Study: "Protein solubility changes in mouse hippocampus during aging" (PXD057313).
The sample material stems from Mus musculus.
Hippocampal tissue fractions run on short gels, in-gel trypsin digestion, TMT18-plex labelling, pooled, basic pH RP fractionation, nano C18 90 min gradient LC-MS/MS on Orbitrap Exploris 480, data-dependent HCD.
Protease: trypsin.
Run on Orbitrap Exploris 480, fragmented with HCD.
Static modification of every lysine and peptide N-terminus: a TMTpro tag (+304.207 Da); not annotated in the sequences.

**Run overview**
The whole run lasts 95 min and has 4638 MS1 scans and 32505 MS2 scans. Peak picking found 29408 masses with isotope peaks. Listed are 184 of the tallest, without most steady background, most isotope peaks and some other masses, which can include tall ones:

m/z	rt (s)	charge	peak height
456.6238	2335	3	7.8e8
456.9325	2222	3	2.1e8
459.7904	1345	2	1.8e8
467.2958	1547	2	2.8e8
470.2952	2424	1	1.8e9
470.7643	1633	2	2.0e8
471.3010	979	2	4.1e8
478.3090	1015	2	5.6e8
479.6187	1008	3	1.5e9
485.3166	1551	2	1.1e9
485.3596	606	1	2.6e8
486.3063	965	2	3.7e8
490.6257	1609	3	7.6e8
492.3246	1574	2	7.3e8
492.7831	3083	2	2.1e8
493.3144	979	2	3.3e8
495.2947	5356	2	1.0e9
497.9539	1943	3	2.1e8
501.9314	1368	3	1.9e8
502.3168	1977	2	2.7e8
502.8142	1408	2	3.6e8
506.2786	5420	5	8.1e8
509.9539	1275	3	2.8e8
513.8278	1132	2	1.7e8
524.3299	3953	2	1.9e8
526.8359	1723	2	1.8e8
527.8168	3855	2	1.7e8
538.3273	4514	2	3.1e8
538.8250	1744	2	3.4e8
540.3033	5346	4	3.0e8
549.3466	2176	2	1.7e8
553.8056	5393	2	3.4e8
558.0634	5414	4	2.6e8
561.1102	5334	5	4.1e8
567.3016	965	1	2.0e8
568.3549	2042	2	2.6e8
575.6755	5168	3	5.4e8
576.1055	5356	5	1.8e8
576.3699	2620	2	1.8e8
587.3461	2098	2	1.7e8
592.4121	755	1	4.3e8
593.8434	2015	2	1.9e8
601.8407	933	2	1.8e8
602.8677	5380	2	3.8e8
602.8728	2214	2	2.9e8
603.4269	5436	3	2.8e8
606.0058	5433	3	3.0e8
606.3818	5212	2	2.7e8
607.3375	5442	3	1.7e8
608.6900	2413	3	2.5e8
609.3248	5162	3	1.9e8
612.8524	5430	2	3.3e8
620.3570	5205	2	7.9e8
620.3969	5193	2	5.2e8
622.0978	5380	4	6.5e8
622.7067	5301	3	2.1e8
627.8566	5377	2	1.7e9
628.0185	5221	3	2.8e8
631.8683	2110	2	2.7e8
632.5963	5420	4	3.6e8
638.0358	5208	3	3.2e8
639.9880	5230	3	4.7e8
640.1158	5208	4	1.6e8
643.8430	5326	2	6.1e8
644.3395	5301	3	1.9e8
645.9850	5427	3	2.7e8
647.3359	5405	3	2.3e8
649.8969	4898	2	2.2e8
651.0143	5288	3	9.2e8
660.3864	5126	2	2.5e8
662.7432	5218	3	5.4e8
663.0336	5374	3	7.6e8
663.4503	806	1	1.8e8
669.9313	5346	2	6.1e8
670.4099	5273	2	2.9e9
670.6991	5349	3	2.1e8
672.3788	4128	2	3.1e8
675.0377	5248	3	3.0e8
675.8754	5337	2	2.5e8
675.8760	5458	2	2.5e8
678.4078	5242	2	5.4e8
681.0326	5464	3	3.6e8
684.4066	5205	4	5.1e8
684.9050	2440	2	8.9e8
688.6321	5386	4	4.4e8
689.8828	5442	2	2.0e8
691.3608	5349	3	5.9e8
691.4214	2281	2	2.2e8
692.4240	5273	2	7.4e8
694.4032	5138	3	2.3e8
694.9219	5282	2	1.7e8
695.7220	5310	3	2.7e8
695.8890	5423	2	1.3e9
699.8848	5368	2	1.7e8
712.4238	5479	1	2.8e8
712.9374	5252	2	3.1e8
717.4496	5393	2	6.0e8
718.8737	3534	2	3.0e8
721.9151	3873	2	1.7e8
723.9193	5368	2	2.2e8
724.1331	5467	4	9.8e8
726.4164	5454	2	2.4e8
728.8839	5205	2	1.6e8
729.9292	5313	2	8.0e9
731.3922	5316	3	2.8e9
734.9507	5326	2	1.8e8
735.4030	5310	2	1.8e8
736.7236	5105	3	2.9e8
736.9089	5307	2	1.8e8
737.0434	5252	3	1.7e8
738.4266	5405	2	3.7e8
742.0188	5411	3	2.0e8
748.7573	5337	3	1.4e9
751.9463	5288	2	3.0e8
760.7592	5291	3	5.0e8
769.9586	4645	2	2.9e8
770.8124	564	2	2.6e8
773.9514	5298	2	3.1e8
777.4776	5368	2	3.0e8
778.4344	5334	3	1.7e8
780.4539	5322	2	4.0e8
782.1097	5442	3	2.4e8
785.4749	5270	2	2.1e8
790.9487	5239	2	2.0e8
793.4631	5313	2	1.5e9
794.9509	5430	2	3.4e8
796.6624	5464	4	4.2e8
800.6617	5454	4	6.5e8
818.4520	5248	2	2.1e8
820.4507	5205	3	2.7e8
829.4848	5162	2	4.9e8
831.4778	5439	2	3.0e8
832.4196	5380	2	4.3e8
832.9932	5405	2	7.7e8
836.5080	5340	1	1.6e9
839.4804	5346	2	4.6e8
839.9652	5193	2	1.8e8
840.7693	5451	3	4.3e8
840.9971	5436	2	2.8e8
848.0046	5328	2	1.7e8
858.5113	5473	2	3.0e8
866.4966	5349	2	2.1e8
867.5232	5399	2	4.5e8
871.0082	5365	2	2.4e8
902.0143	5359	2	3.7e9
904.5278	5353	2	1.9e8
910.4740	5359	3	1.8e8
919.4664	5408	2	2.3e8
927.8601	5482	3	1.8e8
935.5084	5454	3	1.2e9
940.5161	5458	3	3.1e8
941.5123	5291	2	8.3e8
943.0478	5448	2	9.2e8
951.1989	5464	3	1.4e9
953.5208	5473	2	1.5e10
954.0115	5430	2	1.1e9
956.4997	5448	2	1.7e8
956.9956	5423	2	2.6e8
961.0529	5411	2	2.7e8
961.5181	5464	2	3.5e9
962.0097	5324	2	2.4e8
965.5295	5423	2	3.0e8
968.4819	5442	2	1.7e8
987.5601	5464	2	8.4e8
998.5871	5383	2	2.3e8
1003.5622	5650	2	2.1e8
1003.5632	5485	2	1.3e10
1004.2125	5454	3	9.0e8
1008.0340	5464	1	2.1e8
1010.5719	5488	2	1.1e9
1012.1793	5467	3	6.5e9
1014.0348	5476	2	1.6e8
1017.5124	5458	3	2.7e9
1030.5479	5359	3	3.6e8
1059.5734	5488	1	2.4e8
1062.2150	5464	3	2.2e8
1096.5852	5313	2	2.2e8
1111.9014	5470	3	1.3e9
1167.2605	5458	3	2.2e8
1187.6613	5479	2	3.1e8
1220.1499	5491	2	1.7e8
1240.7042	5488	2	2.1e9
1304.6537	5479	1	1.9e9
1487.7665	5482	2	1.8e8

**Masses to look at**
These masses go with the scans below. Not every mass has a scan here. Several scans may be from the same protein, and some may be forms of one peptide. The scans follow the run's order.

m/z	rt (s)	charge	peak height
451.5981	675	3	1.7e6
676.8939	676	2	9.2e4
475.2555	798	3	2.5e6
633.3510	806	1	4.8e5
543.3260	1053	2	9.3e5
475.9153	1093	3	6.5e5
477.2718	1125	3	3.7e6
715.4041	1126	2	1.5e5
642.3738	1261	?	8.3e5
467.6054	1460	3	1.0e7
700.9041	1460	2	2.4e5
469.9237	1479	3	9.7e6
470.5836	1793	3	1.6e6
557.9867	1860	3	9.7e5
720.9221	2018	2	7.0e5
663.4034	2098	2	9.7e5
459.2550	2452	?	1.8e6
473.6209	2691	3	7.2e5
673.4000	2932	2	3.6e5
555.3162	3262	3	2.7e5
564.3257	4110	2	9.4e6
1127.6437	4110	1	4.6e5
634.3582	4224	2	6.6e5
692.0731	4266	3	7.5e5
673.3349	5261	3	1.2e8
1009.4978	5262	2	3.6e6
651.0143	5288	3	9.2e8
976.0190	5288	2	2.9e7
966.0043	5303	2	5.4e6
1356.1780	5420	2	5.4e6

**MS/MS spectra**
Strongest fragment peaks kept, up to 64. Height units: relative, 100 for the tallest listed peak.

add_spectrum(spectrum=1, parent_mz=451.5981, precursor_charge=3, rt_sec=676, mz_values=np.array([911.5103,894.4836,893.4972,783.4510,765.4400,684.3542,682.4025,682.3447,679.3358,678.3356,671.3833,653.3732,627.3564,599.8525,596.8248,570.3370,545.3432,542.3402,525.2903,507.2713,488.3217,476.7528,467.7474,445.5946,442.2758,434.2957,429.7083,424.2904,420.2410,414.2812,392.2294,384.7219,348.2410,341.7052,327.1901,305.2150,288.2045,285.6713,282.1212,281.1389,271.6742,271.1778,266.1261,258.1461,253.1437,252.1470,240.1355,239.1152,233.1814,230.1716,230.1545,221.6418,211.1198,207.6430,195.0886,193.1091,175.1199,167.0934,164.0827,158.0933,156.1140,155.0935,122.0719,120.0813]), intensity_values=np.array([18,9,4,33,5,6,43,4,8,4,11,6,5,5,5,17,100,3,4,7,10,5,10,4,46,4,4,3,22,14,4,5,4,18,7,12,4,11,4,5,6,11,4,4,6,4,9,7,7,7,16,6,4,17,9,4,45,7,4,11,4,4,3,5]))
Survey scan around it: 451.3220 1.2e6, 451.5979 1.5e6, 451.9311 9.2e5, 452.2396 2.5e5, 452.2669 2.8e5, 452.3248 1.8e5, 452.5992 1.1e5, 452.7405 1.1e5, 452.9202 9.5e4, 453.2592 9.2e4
Fragment matches: 175.1199 y(1) +R; 288.2045 y(2) +L; 488.3217 y(4) +SL; 545.3432 y(5) +G; 682.4025 y(6) +H; 341.7052 y(6)(2+); 783.4510 y(7) +T; 392.2294 y(7)(2+); 911.5103 y(8) +Q; 442.2758 b(1) +H; 221.6418 b(1)(2+); 570.3370 b(2) +Q; 285.6713 b(2)(2+); 671.3833 b(3) +T; 476.7528 b(6)(2+) +HGS; 158.0933 y(1)-17; 271.1778 y(2)-17; 765.4400 y(7)-18; 893.4972 y(8)-18; 894.4836 y(8)-17; 653.3732 b(3)-18; 327.1901 b(3)-18(2+); 467.7474 b(6)-18(2+); 414.2812 a(1); 542.3402 a(2); 445.5946 precursor-18(3+); 167.0934 int(HG-28); 195.0886 int(HG); 211.1198 int(TH-28); 239.1152 int(TH); 240.1355 int(GSL-18); 258.1461 int(GSL); 282.1212 int(HGS); 305.2150 cleaved tag
Candidates: {"HQTHGSLLR": "confident"}
Source protein: Basement membrane-specific heparan sulfate proteoglycan core protein (Hspg2, E9PZ16)

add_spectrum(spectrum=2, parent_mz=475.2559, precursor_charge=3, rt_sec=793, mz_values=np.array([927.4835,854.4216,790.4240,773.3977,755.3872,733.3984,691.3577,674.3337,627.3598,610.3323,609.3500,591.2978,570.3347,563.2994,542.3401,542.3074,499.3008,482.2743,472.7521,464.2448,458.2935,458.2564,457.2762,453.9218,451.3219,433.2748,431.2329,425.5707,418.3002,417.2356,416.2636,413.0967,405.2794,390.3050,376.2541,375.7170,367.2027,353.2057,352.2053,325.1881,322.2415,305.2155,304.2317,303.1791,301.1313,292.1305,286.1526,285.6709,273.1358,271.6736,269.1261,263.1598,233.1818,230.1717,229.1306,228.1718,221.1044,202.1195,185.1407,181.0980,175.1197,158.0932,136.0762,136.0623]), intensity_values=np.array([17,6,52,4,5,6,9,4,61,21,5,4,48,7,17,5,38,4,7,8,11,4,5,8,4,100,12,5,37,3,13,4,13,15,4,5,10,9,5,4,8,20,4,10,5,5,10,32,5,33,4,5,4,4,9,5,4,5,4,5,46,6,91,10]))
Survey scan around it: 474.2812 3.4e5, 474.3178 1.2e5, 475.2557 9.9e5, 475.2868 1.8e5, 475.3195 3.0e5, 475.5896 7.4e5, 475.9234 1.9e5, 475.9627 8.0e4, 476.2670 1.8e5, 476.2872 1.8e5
Fragment matches: 175.1197 y(1) +R; 303.1791 y(2) +Q; 416.2636 y(3) +I; 563.2994 y(4) +M[+15.9949]; 691.3577 y(5) +Q; 854.4216 y(6) +Y; 433.2748 b(1) +Q; 570.3347 b(2) +H; 285.6709 b(2)(2+); 733.3984 b(3) +Y; 367.2027 b(3)(2+); 431.2329 b(4)(2+) +Q; 158.0932 y(1)-17; 286.1526 y(2)-17; 499.3008 y(4)-64; 627.3598 y(5)-64; 674.3337 y(5)-17; 790.4240 y(6)-64; 927.4835 y(7)-64; 405.2794 a(1); 542.3401 a(2); 453.9218 precursor-64(3+); 273.1358 int(HY-28); 292.1305 int(YQ); 301.1313 int(HY); 136.0762 Imm-Y; 305.2155 cleaved tag
Candidates: {"QHYQM[+15.9949]IQR": "confident"}
Source protein: Diacylglycerol kinase zeta (Dgkz, Q80UP3)

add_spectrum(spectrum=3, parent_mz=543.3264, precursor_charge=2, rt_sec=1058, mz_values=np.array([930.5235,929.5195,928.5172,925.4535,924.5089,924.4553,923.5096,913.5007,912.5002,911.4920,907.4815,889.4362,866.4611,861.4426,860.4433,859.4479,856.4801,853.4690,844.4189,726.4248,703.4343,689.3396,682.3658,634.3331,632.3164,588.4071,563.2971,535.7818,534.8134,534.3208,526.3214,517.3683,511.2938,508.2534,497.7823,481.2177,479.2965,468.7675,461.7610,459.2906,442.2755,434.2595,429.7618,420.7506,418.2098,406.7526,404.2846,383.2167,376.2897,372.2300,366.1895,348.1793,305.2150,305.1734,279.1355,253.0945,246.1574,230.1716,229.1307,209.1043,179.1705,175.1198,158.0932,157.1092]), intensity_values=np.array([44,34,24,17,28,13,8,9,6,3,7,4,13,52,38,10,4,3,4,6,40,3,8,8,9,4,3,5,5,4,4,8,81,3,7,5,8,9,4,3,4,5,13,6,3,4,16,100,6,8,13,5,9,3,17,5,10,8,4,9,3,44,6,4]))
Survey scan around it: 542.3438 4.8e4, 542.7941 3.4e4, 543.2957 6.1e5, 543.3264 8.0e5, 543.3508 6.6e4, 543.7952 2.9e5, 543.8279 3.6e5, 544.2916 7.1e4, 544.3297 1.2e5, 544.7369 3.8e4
Fragment matches: 175.1198 y(1) +R; 246.1574 y(2) +A; 383.2167 y(3) +H; 682.3658 y(6) +LAD; 404.2846 b(1) +V; 517.3683 b(2) +L; 588.4071 b(3) +A; 703.4343 b(4) +D; 420.7506 b(5)(2+) +H; 157.1092 y(1)-18; 158.0932 y(1)-17; 229.1307 y(2)-17; 366.1895 y(3)-17; 481.2177 y(4)-17; 376.2897 a(1); 534.3208 precursor-18(2+); 534.8134 precursor-17(2+); 305.2150 cleaved tag
Candidates: {"VLADHAR": "confident"}
Source protein: Alanine--tRNA ligase, cytoplasmic (Aars1, Q8BGQ7)

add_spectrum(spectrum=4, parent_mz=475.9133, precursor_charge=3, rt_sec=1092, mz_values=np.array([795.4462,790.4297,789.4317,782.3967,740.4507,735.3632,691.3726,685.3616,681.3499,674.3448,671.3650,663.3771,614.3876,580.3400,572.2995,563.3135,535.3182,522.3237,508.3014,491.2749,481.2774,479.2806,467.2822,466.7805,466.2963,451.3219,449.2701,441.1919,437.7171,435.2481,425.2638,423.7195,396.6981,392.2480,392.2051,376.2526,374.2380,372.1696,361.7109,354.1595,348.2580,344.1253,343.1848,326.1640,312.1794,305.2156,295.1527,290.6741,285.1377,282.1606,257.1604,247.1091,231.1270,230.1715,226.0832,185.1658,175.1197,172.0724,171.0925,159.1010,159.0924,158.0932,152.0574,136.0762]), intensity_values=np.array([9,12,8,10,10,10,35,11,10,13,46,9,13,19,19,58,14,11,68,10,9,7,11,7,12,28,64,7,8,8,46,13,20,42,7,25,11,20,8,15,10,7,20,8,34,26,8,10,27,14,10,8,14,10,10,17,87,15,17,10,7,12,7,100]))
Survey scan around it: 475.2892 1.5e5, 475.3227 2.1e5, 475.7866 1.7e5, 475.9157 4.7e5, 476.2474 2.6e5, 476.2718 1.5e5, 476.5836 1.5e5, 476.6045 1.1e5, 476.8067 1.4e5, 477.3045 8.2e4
Fragment matches: 175.1197 y(1) +R; 312.1794 y(2) +H; 425.2638 y(3) +L; 572.2995 y(4) +M[+15.9949]; 735.3632 y(5) +Y; 392.2480 b(1) +S; 449.2701 b(2) +G; 563.3135 b(3) +N; 691.3726 b(4) +Q; 158.0932 y(1)-17; 295.1527 y(2)-17; 508.3014 y(4)-64; 671.3650 y(5)-64; 674.3448 b(4)-17; 535.3182 a(3); 663.3771 a(4); 172.0724 int(GN); 136.0762 Imm-Y; 305.2156 cleaved tag
Candidates: {"SGNQYM[+15.9949]LHR": "confident"}
Source protein: Kininogen-1 (Kng1, O08677)

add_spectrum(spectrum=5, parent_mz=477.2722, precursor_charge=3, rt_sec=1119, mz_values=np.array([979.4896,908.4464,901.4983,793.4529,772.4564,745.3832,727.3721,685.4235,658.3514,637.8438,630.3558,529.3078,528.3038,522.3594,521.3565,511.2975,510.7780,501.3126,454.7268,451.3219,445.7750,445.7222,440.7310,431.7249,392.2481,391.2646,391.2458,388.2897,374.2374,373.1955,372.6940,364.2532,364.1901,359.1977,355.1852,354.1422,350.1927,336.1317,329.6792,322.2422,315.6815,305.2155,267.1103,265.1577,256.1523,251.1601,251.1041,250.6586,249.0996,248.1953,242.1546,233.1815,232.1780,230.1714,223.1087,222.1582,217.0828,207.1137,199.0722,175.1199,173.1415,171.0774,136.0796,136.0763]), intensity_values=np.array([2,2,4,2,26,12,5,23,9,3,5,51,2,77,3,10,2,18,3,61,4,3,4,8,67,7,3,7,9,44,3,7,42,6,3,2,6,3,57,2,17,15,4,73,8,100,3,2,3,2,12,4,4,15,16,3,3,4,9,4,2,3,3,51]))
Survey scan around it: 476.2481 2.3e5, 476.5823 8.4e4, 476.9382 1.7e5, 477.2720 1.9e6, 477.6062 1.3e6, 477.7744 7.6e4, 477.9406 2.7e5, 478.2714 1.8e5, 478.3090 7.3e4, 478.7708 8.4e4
Fragment matches: 451.3219 y(1) +K; 522.3594 y(2) +A; 685.4235 y(3) +Y; 772.4564 y(4) +S; 901.4983 y(5) +E; 392.2481 b(1) +S; 529.3078 b(2) +H; 265.1577 b(2)(2+); 658.3514 b(3) +E; 329.6792 b(3)(2+); 745.3832 b(4) +S; 373.1955 b(4)(2+); 908.4464 b(5) +Y; 454.7268 b(5)(2+); 979.4896 b(6) +A; 510.7780 y(6)-18(2+); 511.2975 b(2)-18; 256.1523 b(2)-18(2+); 727.3721 b(4)-18; 364.1901 b(4)-18(2+); 445.7222 b(5)-18(2+); 364.2532 a(1); 501.3126 a(2); 630.3558 a(3); 199.0722 int(ES-18); 217.0828 int(ES); 223.1087 int(SY-28); 249.0996 int(HE-18); 251.1041 int(SY); 267.1103 int(HE); 336.1317 int(HES-18); 354.1422 int(HES); 136.0763 Imm-Y; 305.2155 cleaved tag
Candidates: {"SHESYAK": "confident"}
Source protein: Sarcosine dehydrogenase, mitochondrial (Sardh, Q99LB7)

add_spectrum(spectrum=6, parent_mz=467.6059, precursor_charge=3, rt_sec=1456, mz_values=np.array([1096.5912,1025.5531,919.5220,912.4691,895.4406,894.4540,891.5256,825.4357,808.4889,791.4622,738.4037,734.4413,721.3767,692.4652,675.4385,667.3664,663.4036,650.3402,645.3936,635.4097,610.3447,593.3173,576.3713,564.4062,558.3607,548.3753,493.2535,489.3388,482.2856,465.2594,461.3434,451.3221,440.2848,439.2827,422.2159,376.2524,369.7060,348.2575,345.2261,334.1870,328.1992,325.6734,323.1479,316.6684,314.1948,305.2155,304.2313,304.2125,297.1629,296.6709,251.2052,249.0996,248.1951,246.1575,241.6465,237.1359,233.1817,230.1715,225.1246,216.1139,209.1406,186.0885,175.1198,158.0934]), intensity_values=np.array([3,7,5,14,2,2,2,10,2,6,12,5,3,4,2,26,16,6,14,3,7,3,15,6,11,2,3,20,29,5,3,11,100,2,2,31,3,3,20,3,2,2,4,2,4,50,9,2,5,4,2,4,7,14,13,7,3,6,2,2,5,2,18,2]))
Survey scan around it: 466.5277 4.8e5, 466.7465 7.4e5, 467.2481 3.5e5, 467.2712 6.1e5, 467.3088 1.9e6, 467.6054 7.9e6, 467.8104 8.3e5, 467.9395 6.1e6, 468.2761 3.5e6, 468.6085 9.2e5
Fragment matches: 175.1198 y(1) +R; 246.1575 y(2) +A; 345.2261 y(3) +V; 482.2856 y(4) +H; 241.6465 y(4)(2+); 610.3447 y(5) +Q; 667.3664 y(6) +G; 334.1870 y(6)(2+); 738.4037 y(7) +A; 369.7060 y(7)(2+); 825.4357 y(8) +S; 912.4691 y(9) +S; 1025.5531 y(10) +L; 376.2524 b(1) +A; 489.3388 b(2) +L; 576.3713 b(3) +S; 663.4036 b(4) +S; 734.4413 b(5) +A; 791.4622 b(6) +G; 919.5220 b(7) +Q; 158.0934 y(1)-17; 328.1992 y(3)-17; 465.2594 y(4)-17; 593.3173 y(5)-17; 297.1629 y(5)-17(2+); 650.3402 y(6)-17; 325.6734 y(6)-17(2+); 721.3767 y(7)-17; 894.4540 y(9)-18; 895.4406 y(9)-17; 558.3607 b(3)-18; 645.3936 b(4)-18; 348.2575 a(1); 461.3434 a(2); 548.3753 a(3); 635.4097 a(4); 891.5256 a(7); 186.0885 int(GQ); 209.1406 int(HV-28); 237.1359 int(HV); 323.1479 int(GQH); 422.2159 int(GQHV); 305.2155 cleaved tag
Candidates: {"ALSSAGQHVAR": "confident"}
Source protein: Basement membrane-specific heparan sulfate proteoglycan core protein (Hspg2, E9PZ16)

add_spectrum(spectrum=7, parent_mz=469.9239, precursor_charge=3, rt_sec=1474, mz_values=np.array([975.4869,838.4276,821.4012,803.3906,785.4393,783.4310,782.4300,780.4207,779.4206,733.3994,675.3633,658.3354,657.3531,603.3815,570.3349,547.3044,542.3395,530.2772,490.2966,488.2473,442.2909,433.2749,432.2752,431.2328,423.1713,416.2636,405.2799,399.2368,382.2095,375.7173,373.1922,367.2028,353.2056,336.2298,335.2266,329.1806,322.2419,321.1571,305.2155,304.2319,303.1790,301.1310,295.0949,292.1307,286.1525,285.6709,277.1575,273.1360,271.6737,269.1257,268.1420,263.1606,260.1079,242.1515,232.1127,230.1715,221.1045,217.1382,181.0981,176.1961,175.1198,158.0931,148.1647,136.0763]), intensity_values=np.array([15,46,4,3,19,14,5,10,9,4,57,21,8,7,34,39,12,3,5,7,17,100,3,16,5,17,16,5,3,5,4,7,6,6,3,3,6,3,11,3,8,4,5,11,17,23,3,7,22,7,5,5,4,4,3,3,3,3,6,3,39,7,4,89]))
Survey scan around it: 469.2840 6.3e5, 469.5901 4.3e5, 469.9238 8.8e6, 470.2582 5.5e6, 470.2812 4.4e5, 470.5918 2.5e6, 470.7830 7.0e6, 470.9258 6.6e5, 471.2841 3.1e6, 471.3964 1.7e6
Relative to scan 2, the neutral mass is about 16.00 Da lighter. Recurring here: scan 2's b(2), b(2)(2+), b(3), b(3)(2+), b(4)(2+), y(1), y(2) and y(3). Moved by the same mass: that scan's y(4) to 547.3044, y(5) to 675.3633, y(6) to 838.4276.
Fragment matches: 175.1198 y(1) +R; 303.1790 y(2) +Q; 416.2636 y(3) +I; 547.3044 y(4) +M; 675.3633 y(5) +Q; 838.4276 y(6) +Y; 975.4869 y(7) +H; 488.2473 y(7)(2+); 433.2749 b(1) +Q; 570.3349 b(2) +H; 285.6709 b(2)(2+); 733.3994 b(3) +Y; 367.2028 b(3)(2+); 431.2328 b(4)(2+) +Q; 158.0931 y(1)-17; 286.1525 y(2)-17; 399.2368 y(3)-17; 530.2772 y(4)-17; 658.3354 y(5)-17; 821.4012 y(6)-17; 277.1575 b(2)-17(2+); 405.2799 a(1); 542.3395 a(2); 232.1127 int(QM-28); 242.1515 int(IQ); 260.1079 int(QM); 273.1360 int(HY-28); 292.1307 int(YQ); 301.1310 int(HY); 373.1922 int(QMI); 423.1713 int(YQM); 136.0763 Imm-Y; 305.2155 cleaved tag
Candidates: {"QHYQMIQR": "confident"}
Source protein: Diacylglycerol kinase zeta (Dgkz, Q80UP3)

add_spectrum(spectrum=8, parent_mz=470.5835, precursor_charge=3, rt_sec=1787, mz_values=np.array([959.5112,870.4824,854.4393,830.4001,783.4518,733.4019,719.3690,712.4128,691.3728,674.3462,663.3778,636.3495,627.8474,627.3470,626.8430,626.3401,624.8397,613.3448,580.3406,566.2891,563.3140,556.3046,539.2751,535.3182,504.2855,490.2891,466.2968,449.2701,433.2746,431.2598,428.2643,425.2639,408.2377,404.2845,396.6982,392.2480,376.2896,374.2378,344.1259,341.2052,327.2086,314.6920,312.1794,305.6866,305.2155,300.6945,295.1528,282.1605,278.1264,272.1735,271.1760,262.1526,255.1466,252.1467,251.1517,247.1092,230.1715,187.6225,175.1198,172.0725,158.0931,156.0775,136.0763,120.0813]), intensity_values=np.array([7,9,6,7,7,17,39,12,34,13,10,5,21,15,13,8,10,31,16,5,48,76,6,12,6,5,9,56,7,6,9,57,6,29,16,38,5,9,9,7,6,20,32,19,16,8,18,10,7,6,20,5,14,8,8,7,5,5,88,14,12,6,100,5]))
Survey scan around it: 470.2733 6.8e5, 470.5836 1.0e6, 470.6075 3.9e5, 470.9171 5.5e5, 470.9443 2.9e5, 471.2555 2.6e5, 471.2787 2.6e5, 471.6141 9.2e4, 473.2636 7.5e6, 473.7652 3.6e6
Against scan 4, this peptide measures about 15.99 Da lighter. Shared peaks include scan 4's b(1), b(2), b(3), b(4), y(1), y(2) and y(3). Shifted by that mass: scan 4's y(4) to 556.3046, y(5) to 719.3690.
Fragment matches: 175.1198 y(1) +R; 312.1794 y(2) +H; 425.2639 y(3) +L; 556.3046 y(4) +M; 719.3690 y(5) +Y; 392.2480 b(1) +S; 449.2701 b(2) +G; 563.3140 b(3) +N; 691.3728 b(4) +Q; 854.4393 b(5) +Y; 158.0931 y(1)-17; 295.1528 y(2)-17; 408.2377 y(3)-17; 539.2751 y(4)-17; 830.4001 y(6)-17; 431.2598 b(2)-18; 674.3462 b(4)-17; 535.3182 a(3); 663.3778 a(4); 172.0725 int(GN); 251.1517 int(LH); 136.0763 Imm-Y; 305.2155 cleaved tag
Candidates: {"SGNQYMLHR": "confident"}
Source protein: Kininogen-1 (Kng1, O08677)

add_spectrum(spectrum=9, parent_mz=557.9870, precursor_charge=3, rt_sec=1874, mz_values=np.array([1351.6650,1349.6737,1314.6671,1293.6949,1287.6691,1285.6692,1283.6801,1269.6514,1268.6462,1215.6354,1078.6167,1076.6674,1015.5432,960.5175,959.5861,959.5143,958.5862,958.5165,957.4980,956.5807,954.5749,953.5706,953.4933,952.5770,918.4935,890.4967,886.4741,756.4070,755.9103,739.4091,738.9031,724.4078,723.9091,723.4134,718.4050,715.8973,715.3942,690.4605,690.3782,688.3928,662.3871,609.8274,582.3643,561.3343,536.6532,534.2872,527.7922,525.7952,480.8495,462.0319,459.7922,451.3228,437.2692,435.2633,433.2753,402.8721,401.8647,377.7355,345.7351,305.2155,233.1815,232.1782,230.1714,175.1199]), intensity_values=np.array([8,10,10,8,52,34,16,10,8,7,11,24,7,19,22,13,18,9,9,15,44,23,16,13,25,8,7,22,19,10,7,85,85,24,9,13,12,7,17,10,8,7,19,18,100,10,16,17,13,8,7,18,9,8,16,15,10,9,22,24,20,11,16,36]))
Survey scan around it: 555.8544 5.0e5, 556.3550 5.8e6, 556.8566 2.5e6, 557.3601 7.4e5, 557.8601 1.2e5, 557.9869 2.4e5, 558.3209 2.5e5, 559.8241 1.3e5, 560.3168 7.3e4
Fragment matches: 175.1199 y(1) +R; 377.7355 y(3)(2+) +M[+15.9949]K; 433.2753 b(1) +Q; 561.3343 b(2) +Q; 690.3782 b(3) +E; 918.4935 b(5) +ID; 690.4605 y(3)-64; 345.7351 y(3)-64(2+); 662.3871 a(3); 890.4967 a(5); 536.6532 precursor-64(3+); 305.2155 cleaved tag
Candidates: {"QQEIDM[+15.9949]KR": "tentative"}
Source protein: Unconventional myosin-VI (Myo6, Q64331), if the peptide is right

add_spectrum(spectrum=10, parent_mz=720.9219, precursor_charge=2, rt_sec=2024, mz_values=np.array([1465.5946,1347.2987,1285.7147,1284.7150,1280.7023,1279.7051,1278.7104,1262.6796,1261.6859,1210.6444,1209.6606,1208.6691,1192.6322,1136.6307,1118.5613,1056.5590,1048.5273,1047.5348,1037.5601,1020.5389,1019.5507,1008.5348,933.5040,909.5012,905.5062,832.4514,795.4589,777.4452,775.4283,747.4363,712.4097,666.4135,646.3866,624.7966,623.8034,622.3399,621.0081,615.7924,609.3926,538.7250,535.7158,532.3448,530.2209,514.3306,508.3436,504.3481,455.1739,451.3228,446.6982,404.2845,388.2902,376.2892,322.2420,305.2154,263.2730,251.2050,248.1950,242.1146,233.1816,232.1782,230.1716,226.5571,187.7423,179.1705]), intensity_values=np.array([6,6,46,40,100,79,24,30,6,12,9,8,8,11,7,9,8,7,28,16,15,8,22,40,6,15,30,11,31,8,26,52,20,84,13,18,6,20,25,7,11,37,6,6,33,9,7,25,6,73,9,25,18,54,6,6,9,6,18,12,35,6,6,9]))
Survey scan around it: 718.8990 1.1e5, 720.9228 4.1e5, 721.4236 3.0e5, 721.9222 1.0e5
Fragment matches: 451.3228 y(1) +K; 508.3436 y(2) +G; 609.3926 y(3) +T; 666.4135 y(4) +G; 795.4589 y(5) +E; 909.5012 y(6) +N; 1037.5601 y(7) +Q; 404.2845 b(1) +V; 532.3448 b(2) +Q; 646.3866 b(3) +N; 775.4283 b(4) +E; 832.4514 b(5) +G; 933.5040 b(6) +T; 777.4452 y(5)-18; 1019.5507 y(7)-18; 1020.5389 y(7)-17; 514.3306 b(2)-18; 376.2892 a(1); 504.3481 a(2); 747.4363 a(4); 905.5062 a(6); 712.4097 precursor-17(2+); 305.2154 cleaved tag
Candidates: {"VQNEGTGK": "confident"}
Source protein: Forkhead box protein O1 (Foxo1, Q9R1E0) (or a close relative)

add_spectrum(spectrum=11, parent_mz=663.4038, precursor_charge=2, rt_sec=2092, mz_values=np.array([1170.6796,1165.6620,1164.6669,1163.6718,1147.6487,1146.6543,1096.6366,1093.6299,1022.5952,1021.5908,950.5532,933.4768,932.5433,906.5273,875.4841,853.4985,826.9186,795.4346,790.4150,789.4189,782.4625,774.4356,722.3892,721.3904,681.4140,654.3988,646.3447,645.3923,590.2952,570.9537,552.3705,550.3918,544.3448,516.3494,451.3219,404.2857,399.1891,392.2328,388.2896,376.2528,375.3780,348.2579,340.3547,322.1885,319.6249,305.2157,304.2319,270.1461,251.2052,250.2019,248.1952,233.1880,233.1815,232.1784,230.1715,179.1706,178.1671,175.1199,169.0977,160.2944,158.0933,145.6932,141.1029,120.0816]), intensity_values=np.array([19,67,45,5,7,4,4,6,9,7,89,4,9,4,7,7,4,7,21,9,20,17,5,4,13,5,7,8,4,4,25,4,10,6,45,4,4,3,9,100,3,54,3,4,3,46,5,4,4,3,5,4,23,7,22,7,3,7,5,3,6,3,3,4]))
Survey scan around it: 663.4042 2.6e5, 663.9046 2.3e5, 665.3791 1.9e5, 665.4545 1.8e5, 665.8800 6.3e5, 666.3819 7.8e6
Fragment matches: 451.3219 y(1) +K; 552.3705 y(2) +T; 681.4140 y(3) +E; 782.4625 y(4) +T; 853.4985 y(5) +A; 950.5532 y(6) +P; 376.2528 b(1) +A; 544.3448 b(3) +PA; 645.3923 b(4) +T; 774.4356 b(5) +E; 875.4841 b(6) +T; 932.5433 y(6)-18; 348.2579 a(1); 516.3494 a(3); 654.3988 precursor-18(2+); 141.1029 int(PA-28); 169.0977 int(PA); 270.1461 int(PAT); 399.1891 int(PATE); 305.2157 cleaved tag
Candidates: {"APATETK": "confident"}
Source protein: Protein ELFN1 (Elfn1, Q8C8T7)

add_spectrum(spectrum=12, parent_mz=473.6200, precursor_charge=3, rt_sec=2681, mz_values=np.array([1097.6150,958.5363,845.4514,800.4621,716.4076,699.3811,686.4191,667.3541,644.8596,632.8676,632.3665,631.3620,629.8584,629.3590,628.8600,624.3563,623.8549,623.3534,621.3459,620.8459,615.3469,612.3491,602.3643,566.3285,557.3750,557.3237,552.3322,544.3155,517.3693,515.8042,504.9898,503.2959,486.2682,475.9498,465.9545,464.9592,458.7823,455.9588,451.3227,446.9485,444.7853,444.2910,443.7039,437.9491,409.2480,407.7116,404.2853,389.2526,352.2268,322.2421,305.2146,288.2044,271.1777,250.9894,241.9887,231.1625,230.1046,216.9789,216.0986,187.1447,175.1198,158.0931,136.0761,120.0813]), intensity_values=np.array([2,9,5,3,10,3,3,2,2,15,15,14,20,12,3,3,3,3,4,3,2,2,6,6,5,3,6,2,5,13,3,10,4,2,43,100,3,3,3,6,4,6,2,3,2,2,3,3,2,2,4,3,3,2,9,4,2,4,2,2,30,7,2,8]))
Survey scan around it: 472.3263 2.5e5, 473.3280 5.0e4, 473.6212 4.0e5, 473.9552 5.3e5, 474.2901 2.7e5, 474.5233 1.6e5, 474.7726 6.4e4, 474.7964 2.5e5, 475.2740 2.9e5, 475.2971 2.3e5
Fragment matches: 175.1198 y(1) +R; 288.2044 y(2) +L; 389.2526 y(3) +T; 503.2959 y(4) +N; 602.3643 y(5) +V; 716.4076 y(6) +N; 845.4514 y(7) +E; 958.5363 y(8) +L; 231.1625 b(1)(2+) +R; 352.2268 b(3)(2+) +LE; 409.2480 b(4)(2+) +N; 458.7823 b(5)(2+) +V; 515.8042 b(6)(2+) +N; 566.3285 b(7)(2+) +T; 158.0931 y(1)-17; 271.1777 y(2)-17; 486.2682 y(4)-17; 699.3811 y(6)-17; 557.3750 b(2)-17; 686.4191 b(3)-17; 800.4621 b(4)-17; 557.3237 b(7)-18(2+); 305.2146 cleaved tag
Candidates: {"RLENVNTLR": "confident"}
Source protein: NEDD8 ultimate buster 1 (Nub1, P54729)

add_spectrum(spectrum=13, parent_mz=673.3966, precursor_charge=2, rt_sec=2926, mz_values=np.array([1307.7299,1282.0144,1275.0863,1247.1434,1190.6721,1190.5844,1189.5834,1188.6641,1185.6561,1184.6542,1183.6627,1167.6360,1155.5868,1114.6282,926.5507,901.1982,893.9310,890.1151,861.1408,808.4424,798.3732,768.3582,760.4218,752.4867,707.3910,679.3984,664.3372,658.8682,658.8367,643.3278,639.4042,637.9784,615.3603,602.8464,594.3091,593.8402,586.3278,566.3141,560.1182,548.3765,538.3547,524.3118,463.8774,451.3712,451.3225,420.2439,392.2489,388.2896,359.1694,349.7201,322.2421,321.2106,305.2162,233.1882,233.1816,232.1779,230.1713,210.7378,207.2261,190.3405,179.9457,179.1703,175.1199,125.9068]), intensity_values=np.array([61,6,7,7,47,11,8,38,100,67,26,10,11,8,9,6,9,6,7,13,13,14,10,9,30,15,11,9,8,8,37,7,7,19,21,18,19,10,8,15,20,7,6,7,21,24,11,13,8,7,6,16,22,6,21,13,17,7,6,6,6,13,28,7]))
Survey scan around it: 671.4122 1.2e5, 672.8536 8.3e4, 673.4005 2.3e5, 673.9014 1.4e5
Fragment matches: 451.3225 y(1) +K; 538.3547 y(2) +S; 639.4042 y(3) +T; 752.4867 y(4) +I; 926.5507 y(6) +SS; 420.2439 b(1) +D; 594.3091 b(3) +SS; 707.3910 b(4) +I; 808.4424 b(5) +T; 392.2489 a(1); 566.3141 a(3); 679.3984 a(4); 305.2162 cleaved tag
Candidates: {"DSSITSK": "fairly confident"}
Source protein: Glutamate receptor-interacting protein 1 (Grip1, Q925T6)

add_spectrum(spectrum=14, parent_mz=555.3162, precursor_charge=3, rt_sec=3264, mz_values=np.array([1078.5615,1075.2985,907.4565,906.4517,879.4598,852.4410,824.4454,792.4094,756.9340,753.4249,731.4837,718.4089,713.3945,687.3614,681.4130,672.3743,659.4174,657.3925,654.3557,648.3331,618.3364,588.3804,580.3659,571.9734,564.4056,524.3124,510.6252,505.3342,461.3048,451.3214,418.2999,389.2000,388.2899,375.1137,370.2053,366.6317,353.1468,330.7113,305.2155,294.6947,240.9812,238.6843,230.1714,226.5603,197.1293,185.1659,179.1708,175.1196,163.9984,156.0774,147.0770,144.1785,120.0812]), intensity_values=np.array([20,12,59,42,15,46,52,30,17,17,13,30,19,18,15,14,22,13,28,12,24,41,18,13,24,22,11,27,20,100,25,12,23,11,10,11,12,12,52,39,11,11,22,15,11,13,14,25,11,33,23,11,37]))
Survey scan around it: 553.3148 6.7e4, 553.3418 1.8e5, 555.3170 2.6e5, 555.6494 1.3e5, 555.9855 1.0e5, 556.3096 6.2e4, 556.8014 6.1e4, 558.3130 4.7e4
Fragment matches: 451.3214 y(1) +K; 588.3804 y(2) +H; 294.6947 y(2)(2+); 659.4174 y(3) +A; 418.2999 b(1) +L; 505.3342 b(2) +S; 792.4094 b(5) +DDG; 906.4517 b(6) +N; 375.1137 int(SDDG); 305.2155 cleaved tag
Candidates: {"LSDDGNVAHK": "confident"}
Source protein: Microtubule-associated protein (Map4, A0A0G2JFH2)

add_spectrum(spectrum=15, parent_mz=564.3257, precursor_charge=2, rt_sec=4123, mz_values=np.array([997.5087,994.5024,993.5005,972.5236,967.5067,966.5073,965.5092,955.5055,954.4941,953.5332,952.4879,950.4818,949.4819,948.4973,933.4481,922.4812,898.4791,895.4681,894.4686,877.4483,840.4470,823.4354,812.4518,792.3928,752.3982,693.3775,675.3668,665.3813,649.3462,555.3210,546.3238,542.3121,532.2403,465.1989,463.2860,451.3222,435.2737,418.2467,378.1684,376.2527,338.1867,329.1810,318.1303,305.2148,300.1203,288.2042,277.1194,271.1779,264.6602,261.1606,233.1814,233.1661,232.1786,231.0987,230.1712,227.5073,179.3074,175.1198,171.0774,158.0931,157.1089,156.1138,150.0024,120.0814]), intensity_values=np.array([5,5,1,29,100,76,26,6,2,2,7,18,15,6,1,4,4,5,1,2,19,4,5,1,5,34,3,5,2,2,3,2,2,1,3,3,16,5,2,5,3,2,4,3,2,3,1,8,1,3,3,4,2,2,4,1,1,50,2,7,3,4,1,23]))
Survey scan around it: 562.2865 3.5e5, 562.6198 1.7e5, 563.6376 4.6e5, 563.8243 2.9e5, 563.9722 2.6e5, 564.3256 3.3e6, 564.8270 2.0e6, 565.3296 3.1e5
Fragment matches: 175.1198 y(1) +R; 288.2042 y(2) +L; 435.2737 y(3) +F; 752.3982 y(6) +STE; 376.2527 b(1) +A; 463.2860 b(2) +S; 693.3775 b(4) +TE; 840.4470 b(5) +F; 953.5332 b(6) +L; 157.1089 y(1)-18; 158.0931 y(1)-17; 271.1779 y(2)-17; 418.2467 y(3)-17; 546.3238 b(3)-18; 675.3668 b(4)-18; 665.3813 a(4); 812.4518 a(5); 555.3210 precursor-18(2+); 300.1203 int(STE-18); 318.1303 int(STE); 378.1684 int(TEF); 465.1989 int(STEF); 120.0814 Imm-F; 305.2148 cleaved tag
Candidates: {"ASTEFLR": "fairly confident"}
Source protein: Isoform 12 of Potassium voltage-gated channel subfamily KQT member 2 (Kcnq2, Q9Z351-12) (or a close relative)

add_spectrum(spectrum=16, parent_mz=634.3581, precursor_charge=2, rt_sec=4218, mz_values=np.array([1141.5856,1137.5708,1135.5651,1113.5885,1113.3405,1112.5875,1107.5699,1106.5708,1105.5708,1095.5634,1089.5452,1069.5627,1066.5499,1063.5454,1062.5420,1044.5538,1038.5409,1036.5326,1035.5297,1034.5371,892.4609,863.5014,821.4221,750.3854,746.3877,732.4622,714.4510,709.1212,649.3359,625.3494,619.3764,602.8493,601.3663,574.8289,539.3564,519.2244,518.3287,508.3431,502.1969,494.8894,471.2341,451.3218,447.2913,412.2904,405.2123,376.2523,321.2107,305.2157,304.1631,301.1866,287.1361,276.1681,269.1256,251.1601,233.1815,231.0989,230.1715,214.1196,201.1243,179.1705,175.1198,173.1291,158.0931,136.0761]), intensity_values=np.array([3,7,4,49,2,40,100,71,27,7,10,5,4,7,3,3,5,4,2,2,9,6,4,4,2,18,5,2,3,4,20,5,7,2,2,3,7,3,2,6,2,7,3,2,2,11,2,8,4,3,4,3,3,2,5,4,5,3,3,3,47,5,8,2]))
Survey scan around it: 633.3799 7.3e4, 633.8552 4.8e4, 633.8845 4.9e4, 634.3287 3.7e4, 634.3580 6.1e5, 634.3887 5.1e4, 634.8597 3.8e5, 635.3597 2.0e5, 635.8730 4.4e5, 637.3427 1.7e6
Fragment matches: 175.1198 y(1) +R; 304.1631 y(2) +E; 405.2123 y(3) +T; 649.3359 y(5) +LM; 750.3854 y(6) +T; 821.4221 y(7) +A; 892.4609 y(8) +A; 376.2523 b(1) +A; 447.2913 b(2) +A; 518.3287 b(3) +A; 619.3764 b(4) +T; 732.4622 b(5) +L; 863.5014 b(6) +M; 158.0931 y(1)-17; 287.1361 y(2)-17; 519.2244 y(4)-17; 601.3663 b(4)-18; 714.4510 b(5)-18; 625.3494 precursor-18(2+); 305.2157 cleaved tag
Candidates: {"AAATLMTER": "confident"}
Source protein: Band 3 anion transport protein (Slc4a1, P04919)

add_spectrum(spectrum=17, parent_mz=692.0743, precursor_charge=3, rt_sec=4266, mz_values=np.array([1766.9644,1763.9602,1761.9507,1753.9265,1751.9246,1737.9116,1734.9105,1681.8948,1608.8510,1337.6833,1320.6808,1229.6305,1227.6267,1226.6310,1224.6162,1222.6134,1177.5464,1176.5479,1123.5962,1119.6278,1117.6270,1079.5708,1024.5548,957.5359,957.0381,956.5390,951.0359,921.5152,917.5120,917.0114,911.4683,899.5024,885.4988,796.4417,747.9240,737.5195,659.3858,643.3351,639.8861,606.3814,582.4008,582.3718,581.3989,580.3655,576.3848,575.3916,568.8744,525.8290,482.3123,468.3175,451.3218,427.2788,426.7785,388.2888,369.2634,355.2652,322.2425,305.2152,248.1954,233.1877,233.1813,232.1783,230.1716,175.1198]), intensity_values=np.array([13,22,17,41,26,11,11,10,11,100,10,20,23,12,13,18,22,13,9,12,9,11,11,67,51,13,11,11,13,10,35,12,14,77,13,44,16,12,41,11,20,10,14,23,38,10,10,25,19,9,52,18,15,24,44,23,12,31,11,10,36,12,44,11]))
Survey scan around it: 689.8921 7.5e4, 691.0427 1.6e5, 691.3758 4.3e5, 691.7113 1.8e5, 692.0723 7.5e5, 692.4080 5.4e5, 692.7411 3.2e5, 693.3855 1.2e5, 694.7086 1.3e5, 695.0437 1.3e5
Fragment matches: 451.3218 y(1) +K; 580.3655 y(2) +E; 796.4417 y(4) +SE; 911.4683 y(5) +D; 1024.5548 y(6) +I; 1337.6833 y(9) +PES; 737.5195 b(1) +K; 369.2634 b(1)(2+); 482.3123 b(3)(2+) +PE; 525.8290 b(4)(2+) +S; 582.3718 b(5)(2+) +I; 639.8861 b(6)(2+) +D; 747.9240 b(8)(2+) +SE; 1222.6134 y(8)-18; 305.2152 cleaved tag
Candidates: {"KPESIDSEEK": "fairly confident"}
Source protein: E3 ubiquitin-protein ligase HERC2 (Herc2, Q4U2R1)

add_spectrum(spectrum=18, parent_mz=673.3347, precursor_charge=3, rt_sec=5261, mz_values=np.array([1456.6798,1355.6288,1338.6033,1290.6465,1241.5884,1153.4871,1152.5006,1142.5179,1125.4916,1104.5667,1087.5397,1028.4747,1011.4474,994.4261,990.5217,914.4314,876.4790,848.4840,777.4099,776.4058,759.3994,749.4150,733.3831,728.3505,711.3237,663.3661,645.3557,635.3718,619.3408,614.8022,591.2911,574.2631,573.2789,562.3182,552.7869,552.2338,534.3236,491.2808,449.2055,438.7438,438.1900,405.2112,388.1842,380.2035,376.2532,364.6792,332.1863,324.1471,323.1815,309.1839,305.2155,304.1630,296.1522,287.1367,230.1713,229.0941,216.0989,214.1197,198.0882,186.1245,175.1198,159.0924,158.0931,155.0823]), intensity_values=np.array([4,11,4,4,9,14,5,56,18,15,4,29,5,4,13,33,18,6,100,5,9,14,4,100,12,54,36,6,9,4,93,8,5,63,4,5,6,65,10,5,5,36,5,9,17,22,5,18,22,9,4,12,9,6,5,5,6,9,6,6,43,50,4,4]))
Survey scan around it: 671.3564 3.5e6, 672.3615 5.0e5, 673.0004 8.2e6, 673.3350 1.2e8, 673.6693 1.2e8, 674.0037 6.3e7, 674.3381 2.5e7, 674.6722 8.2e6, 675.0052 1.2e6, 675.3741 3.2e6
Fragment matches: 175.1198 y(1) +R; 304.1630 y(2) +E; 405.2112 y(3) +T; 591.2911 y(4) +W; 296.1522 y(4)(2+); 728.3505 y(5) +H; 364.6792 y(5)(2+); 914.4314 y(6) +W; 1028.4747 y(7) +N; 1142.5179 y(8) +N; 1241.5884 y(9) +V; 1355.6288 y(10) +N; 1456.6798 y(11) +T; 376.2532 b(1) +A; 491.2808 b(2) +D; 562.3182 b(3) +A; 663.3661 b(4) +T; 777.4099 b(5) +N; 876.4790 b(6) +V; 990.5217 b(7) +N; 1104.5667 b(8) +N; 1290.6465 b(9) +W; 158.0931 y(1)-17; 287.1367 y(2)-17; 388.1842 y(3)-17; 573.2789 y(4)-18; 574.2631 y(4)-17; 711.3237 y(5)-17; 449.2055 y(6)-17(2+); 1011.4474 y(7)-17; 1125.4916 y(8)-17; 1338.6033 y(10)-17; 645.3557 b(4)-18; 759.3994 b(5)-18; 1087.5397 b(8)-17; 534.3236 a(3); 635.3718 a(4); 749.4150 a(5); 848.4840 a(6); 186.1245 int(NV-28); 198.0882 int(TN-18); 214.1197 int(NV); 216.0989 int(TN); 229.0941 int(NN); 324.1471 int(WH); 438.1900 int(NWH); 552.2338 int(NNWH); 159.0924 Imm-W; 305.2155 cleaved tag
Candidates: {"ADATNVNNWHWTER": "confident"}
Source protein: Activator of 90 kDa heat shock protein ATPase homolog 1 (Ahsa1, Q8BK64)

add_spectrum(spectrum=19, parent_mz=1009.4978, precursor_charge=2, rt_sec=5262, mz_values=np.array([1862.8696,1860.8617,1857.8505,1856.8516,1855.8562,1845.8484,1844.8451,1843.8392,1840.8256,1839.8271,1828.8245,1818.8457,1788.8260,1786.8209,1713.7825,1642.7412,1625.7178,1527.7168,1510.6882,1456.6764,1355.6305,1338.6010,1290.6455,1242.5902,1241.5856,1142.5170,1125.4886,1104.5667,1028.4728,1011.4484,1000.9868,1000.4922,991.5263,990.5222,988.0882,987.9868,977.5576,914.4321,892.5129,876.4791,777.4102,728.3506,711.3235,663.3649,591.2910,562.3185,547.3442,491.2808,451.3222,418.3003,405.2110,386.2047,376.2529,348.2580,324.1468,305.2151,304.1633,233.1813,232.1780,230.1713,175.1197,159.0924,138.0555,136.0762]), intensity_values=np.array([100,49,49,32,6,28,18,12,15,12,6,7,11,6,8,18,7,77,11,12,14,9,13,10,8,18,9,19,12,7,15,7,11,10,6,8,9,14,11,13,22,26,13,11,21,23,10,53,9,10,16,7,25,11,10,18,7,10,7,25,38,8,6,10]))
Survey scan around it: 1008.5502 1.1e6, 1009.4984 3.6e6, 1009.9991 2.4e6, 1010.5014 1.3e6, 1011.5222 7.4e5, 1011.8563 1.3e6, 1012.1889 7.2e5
Same neutral mass as scan 18, at another charge and at about the same time. The peaks in common include that scan's y(4), y(5), y(6), y(7), y(8), y(9), y(10) and y(11).
Fragment matches: 175.1197 y(1) +R; 304.1633 y(2) +E; 405.2110 y(3) +T; 591.2910 y(4) +W; 728.3506 y(5) +H; 914.4321 y(6) +W; 1028.4728 y(7) +N; 1142.5170 y(8) +N; 1241.5856 y(9) +V; 1355.6305 y(10) +N; 1456.6764 y(11) +T; 1527.7168 y(12) +A; 1642.7412 y(13) +D; 376.2529 b(1) +A; 491.2808 b(2) +D; 562.3185 b(3) +A; 663.3649 b(4) +T; 777.4102 b(5) +N; 876.4791 b(6) +V; 990.5222 b(7) +N; 1104.5667 b(8) +N; 1290.6455 b(9) +W; 711.3235 y(5)-17; 1011.4484 y(7)-17; 1125.4886 y(8)-17; 1338.6010 y(10)-17; 1510.6882 y(12)-17; 1625.7178 y(13)-17; 348.2580 a(1); 1000.4922 precursor-18(2+); 1000.9868 precursor-17(2+); 324.1468 int(WH); 386.2047 int(ATNV); 159.0924 Imm-W; 305.2151 cleaved tag; 991.5263 b(7) isotope; 1242.5902 y(9) isotope
Candidates: {"ADATNVNNWHWTER": "confident"}
Source protein: Activator of 90 kDa heat shock protein ATPase homolog 1 (Ahsa1, Q8BK64)

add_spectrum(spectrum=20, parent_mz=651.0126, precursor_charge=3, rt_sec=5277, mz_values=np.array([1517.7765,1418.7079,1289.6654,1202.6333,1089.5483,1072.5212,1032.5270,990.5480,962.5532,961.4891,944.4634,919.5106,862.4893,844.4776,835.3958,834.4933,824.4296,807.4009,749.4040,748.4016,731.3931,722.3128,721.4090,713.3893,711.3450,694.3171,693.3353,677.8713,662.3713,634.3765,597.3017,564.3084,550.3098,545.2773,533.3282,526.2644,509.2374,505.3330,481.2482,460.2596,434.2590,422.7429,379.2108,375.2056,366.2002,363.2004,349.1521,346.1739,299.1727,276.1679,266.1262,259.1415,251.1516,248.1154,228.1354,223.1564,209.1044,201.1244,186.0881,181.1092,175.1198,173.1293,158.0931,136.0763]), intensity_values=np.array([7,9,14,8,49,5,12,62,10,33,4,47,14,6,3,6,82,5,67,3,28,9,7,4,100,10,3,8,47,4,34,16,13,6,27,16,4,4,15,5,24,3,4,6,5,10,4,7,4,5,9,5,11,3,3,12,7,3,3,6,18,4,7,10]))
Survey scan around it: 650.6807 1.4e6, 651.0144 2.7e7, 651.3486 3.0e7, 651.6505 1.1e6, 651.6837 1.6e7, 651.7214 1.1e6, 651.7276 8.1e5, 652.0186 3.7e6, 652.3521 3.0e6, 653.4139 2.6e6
Fragment matches: 175.1198 y(1) +R; 276.1679 y(2) +T; 363.2004 y(3) +S; 526.2644 y(4) +Y; 597.3017 y(5) +A; 711.3450 y(6) +N; 824.4296 y(7) +L; 961.4891 y(8) +H; 481.2482 y(8)(2+); 1032.5270 y(9) +A; 1089.5483 y(10) +G; 545.2773 y(10)(2+); 1202.6333 y(11) +I; 1289.6654 y(12) +S; 1418.7079 y(13) +E; 1517.7765 y(14) +V; 434.2590 b(1) +E; 533.3282 b(2) +V; 662.3713 b(3) +E; 749.4040 b(4) +S; 862.4893 b(5) +I; 919.5106 b(6) +G; 990.5480 b(7) +A; 564.3084 b(8)(2+) +H; 677.8713 b(10)(2+) +LN; 713.3893 b(11)(2+) +A; 158.0931 y(1)-17; 259.1415 y(2)-17; 346.1739 y(3)-17; 509.2374 y(4)-17; 693.3353 y(6)-18; 694.3171 y(6)-17; 807.4009 y(7)-17; 944.4634 y(8)-17; 1072.5212 y(10)-17; 731.3931 b(4)-18; 844.4776 b(5)-18; 505.3330 a(2); 634.3765 a(3); 721.4090 a(4); 834.4933 a(5); 962.5532 a(7); 173.1293 int(SI-28); 181.1092 int(AH-28); 186.0881 int(NA); 201.1244 int(SI); 209.1044 int(AH); 223.1564 int(HL-28); 228.1354 int(LN); 251.1516 int(HL); 266.1262 int(GAH); 299.1727 int(LNA); 349.1521 int(NAY); 379.2108 int(IGAH); 136.0763 Imm-Y
Candidates: {"EVESIGAHLNAYSTR": "confident"}
Source protein: Cytochrome b-c1 complex subunit 1, mitochondrial (Uqcrc1, Q9CZ13)

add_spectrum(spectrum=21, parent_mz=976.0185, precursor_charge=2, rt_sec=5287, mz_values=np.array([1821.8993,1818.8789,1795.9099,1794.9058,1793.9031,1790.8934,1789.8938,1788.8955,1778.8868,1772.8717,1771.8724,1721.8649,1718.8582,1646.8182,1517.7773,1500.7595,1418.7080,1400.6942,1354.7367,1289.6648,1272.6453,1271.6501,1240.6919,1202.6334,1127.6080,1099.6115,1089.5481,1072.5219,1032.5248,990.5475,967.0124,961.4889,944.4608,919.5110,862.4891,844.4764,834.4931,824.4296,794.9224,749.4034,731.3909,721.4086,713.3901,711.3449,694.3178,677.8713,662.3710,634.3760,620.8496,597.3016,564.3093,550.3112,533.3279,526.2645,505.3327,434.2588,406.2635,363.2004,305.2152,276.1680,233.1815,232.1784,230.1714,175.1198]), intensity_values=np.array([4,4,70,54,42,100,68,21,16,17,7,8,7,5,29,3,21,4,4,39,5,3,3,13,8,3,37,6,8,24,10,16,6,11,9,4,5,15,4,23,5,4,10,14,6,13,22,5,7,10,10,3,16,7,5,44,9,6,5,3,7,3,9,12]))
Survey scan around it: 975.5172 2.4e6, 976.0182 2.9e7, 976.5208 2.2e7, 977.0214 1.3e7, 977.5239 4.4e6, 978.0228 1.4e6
Same neutral mass as scan 20, in a different charge state and at about the same time. Shared peaks include scan 20's y(7), y(8), y(9), y(10), y(11), y(12), y(13) and y(14).
Fragment matches: 175.1198 y(1) +R; 276.1680 y(2) +T; 363.2004 y(3) +S; 526.2645 y(4) +Y; 597.3016 y(5) +A; 711.3449 y(6) +N; 824.4296 y(7) +L; 961.4889 y(8) +H; 1032.5248 y(9) +A; 1089.5481 y(10) +G; 1202.6334 y(11) +I; 1289.6648 y(12) +S; 1418.7080 y(13) +E; 1517.7773 y(14) +V; 434.2588 b(1) +E; 533.3279 b(2) +V; 662.3710 b(3) +E; 749.4034 b(4) +S; 862.4891 b(5) +I; 919.5110 b(6) +G; 990.5475 b(7) +A; 1127.6080 b(8) +H; 564.3093 b(8)(2+); 1240.6919 b(9) +L; 620.8496 b(9)(2+); 1354.7367 b(10) +N; 677.8713 b(10)(2+); 713.3901 b(11)(2+) +A; 794.9224 b(12)(2+) +Y; 694.3178 y(6)-17; 944.4608 y(8)-17; 1072.5219 y(10)-17; 1271.6501 y(12)-18; 1272.6453 y(12)-17; 1400.6942 y(13)-18; 1500.7595 y(14)-17; 731.3909 b(4)-18; 844.4764 b(5)-18; 406.2635 a(1); 505.3327 a(2); 634.3760 a(3); 721.4086 a(4); 834.4931 a(5); 1099.6115 a(8); 967.0124 precursor-18(2+); 305.2152 cleaved tag
Candidates: {"EVESIGAHLNAYSTR": "confident"}
Source protein: Cytochrome b-c1 complex subunit 1, mitochondrial (Uqcrc1, Q9CZ13)

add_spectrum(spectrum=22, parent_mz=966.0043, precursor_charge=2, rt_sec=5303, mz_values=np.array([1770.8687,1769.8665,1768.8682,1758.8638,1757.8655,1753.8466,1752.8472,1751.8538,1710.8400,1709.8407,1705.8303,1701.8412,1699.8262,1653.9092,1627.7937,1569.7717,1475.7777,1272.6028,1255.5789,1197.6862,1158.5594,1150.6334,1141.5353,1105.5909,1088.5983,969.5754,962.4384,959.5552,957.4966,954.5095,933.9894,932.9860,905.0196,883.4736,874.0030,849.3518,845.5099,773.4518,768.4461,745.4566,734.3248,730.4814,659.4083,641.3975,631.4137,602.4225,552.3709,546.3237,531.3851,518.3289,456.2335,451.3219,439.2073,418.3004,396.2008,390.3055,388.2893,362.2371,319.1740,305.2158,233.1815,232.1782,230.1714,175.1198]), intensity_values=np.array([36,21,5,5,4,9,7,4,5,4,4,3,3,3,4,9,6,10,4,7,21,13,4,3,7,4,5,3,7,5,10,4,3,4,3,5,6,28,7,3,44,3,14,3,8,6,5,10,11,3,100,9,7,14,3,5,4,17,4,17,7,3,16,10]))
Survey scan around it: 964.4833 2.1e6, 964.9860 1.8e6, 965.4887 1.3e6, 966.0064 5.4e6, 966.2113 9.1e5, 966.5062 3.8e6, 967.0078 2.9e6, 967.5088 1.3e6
Fragment matches: 175.1198 y(1) +R; 319.1740 y(3) +GS; 456.2335 y(4) +H; 734.3248 y(6) +YD; 849.3518 y(7) +D; 962.4384 y(8) +L; 1158.5594 y(10) +PV; 1272.6028 y(11) +N; 1569.7717 y(14) +PSL; 362.2371 b(1) +G; 546.3237 b(3) +PS; 659.4083 b(4) +L; 773.4518 b(5) +N; 969.5754 b(7) +PV; 1197.6862 b(9) +LD; 1475.7777 b(11) +YD; 439.2073 y(4)-17; 1141.5353 y(10)-17; 1255.5789 y(11)-17; 641.3975 b(4)-18; 518.3289 a(3); 631.4137 a(4); 745.4566 a(5); 957.4966 precursor-17(2+); 305.2158 cleaved tag
Candidates: {"GPSLNPVLDYDHGSR": "confident"}
Source protein: Matrin-3 (Matr3, Q8K310)

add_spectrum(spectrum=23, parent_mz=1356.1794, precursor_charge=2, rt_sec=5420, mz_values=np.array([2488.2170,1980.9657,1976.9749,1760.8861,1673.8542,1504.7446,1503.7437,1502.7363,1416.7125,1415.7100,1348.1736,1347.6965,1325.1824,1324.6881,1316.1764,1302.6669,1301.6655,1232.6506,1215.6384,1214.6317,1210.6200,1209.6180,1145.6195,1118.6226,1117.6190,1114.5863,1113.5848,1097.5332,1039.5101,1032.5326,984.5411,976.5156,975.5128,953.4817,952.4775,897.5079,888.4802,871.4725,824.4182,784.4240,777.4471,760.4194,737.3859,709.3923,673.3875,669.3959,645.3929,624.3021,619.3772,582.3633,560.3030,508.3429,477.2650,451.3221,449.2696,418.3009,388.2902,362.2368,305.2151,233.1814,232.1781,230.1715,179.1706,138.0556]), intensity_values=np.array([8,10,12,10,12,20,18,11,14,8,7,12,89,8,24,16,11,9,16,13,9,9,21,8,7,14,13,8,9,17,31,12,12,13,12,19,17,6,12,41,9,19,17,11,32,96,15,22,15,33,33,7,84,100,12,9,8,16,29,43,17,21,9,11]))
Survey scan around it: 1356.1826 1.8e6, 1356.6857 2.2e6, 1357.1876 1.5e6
Fragment matches: 451.3221 y(1) +K; 582.3633 y(2) +M; 669.3959 y(3) +S; 784.4240 y(4) +D; 897.5079 y(5) +L; 984.5411 y(6) +S; 1113.5848 y(7) +E; 1214.6317 y(8) +T; 1301.6655 y(9) +S; 1415.7100 y(10) +N; 1502.7363 y(11) +S; 362.2368 b(1) +G; 477.2650 b(2) +D; 624.3021 b(3) +M[+15.9949]; 737.3859 b(4) +I; 824.4182 b(5) +S; 952.4775 b(6) +Q; 1039.5101 b(7) +S; 1209.6180 b(9) +GL; 560.3030 b(3)-64; 673.3875 b(4)-64; 760.4194 b(5)-64; 888.4802 b(6)-64; 975.5128 b(7)-64; 1032.5326 b(8)-64; 1145.6195 b(9)-64; 1232.6506 b(10)-64; 449.2696 a(2); 709.3923 a(4); 305.2151 cleaved tag; 953.4817 b(6) isotope; 976.5156 b(7)-64 isotope; 1114.5863 y(7) isotope; 1210.6200 b(9) isotope; 1215.6384 y(8) isotope; 1302.6669 y(9) isotope; 1503.7437 y(11) isotope; 1504.7446 y(11) 2nd isotope
Candidates: {"GDM[+15.9949]ISQSGLSNSTESLDSMK": "confident"}
Source protein: Disks large-associated protein 1 (Dlgap1, Q9D415)

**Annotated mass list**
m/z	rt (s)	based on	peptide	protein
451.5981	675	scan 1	HQTHGSLLR	Hspg2
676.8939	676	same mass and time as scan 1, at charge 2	HQTHGSLLR	Hspg2
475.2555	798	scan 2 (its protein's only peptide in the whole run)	QHYQM[+15.9949]IQR	Dgkz (rests on one peptide)
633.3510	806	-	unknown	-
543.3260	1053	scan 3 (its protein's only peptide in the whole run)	VLADHAR	Aars1 (rests on one peptide)
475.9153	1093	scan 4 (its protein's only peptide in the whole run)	SGNQYM[+15.9949]LHR	Kng1 (rests on one peptide)
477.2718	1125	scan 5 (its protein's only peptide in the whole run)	SHESYAK	Sardh (rests on one peptide)
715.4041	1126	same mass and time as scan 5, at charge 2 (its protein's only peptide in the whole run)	SHESYAK	Sardh (rests on one peptide)
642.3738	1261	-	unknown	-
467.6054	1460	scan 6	ALSSAGQHVAR	Hspg2
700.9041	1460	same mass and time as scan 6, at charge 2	ALSSAGQHVAR	Hspg2
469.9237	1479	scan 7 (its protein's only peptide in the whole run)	QHYQMIQR	Dgkz (rests on one peptide)
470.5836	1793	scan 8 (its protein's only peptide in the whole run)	SGNQYMLHR	Kng1 (rests on one peptide)
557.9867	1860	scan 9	QQEIDM[+15.9949]KR (only a guess)	Myo6, if the peptide is right
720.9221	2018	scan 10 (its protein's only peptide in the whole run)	VQNEGTGK	Foxo1 (or a close relative) (rests on one peptide)
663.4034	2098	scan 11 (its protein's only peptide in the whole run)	APATETK	Elfn1 (rests on one peptide)
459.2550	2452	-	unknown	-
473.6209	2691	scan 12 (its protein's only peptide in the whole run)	RLENVNTLR	Nub1 (rests on one peptide)
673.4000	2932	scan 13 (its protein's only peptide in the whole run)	DSSITSK	Grip1 (rests on one peptide)
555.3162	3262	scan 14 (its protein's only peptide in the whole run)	LSDDGNVAHK	Map4 (rests on one peptide)
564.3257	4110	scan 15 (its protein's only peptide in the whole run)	ASTEFLR	Kcnq2 (or a close relative) (rests on one peptide)
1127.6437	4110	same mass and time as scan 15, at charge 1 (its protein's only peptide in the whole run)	ASTEFLR	Kcnq2 (or a close relative) (rests on one peptide)
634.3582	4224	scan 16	AAATLMTER	Slc4a1
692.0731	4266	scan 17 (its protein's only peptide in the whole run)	KPESIDSEEK	Herc2 (rests on one peptide)
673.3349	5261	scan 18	ADATNVNNWHWTER	Ahsa1
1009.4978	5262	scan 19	ADATNVNNWHWTER	Ahsa1
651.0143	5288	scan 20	EVESIGAHLNAYSTR	Uqcrc1
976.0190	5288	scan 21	EVESIGAHLNAYSTR	Uqcrc1
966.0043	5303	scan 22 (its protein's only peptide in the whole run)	GPSLNPVLDYDHGSR	Matr3 (rests on one peptide)
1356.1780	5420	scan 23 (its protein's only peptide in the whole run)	GDM[+15.9949]ISQSGLSNSTESLDSMK	Dlgap1 (rests on one peptide)

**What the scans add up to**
- Scans 1 and 6: 2 peptides of Basement membrane-specific heparan sulfate proteoglycan core protein (Hspg2, E9PZ16). These scans cover residues 1934-1944 and 2193-2201 of its 4383 residues.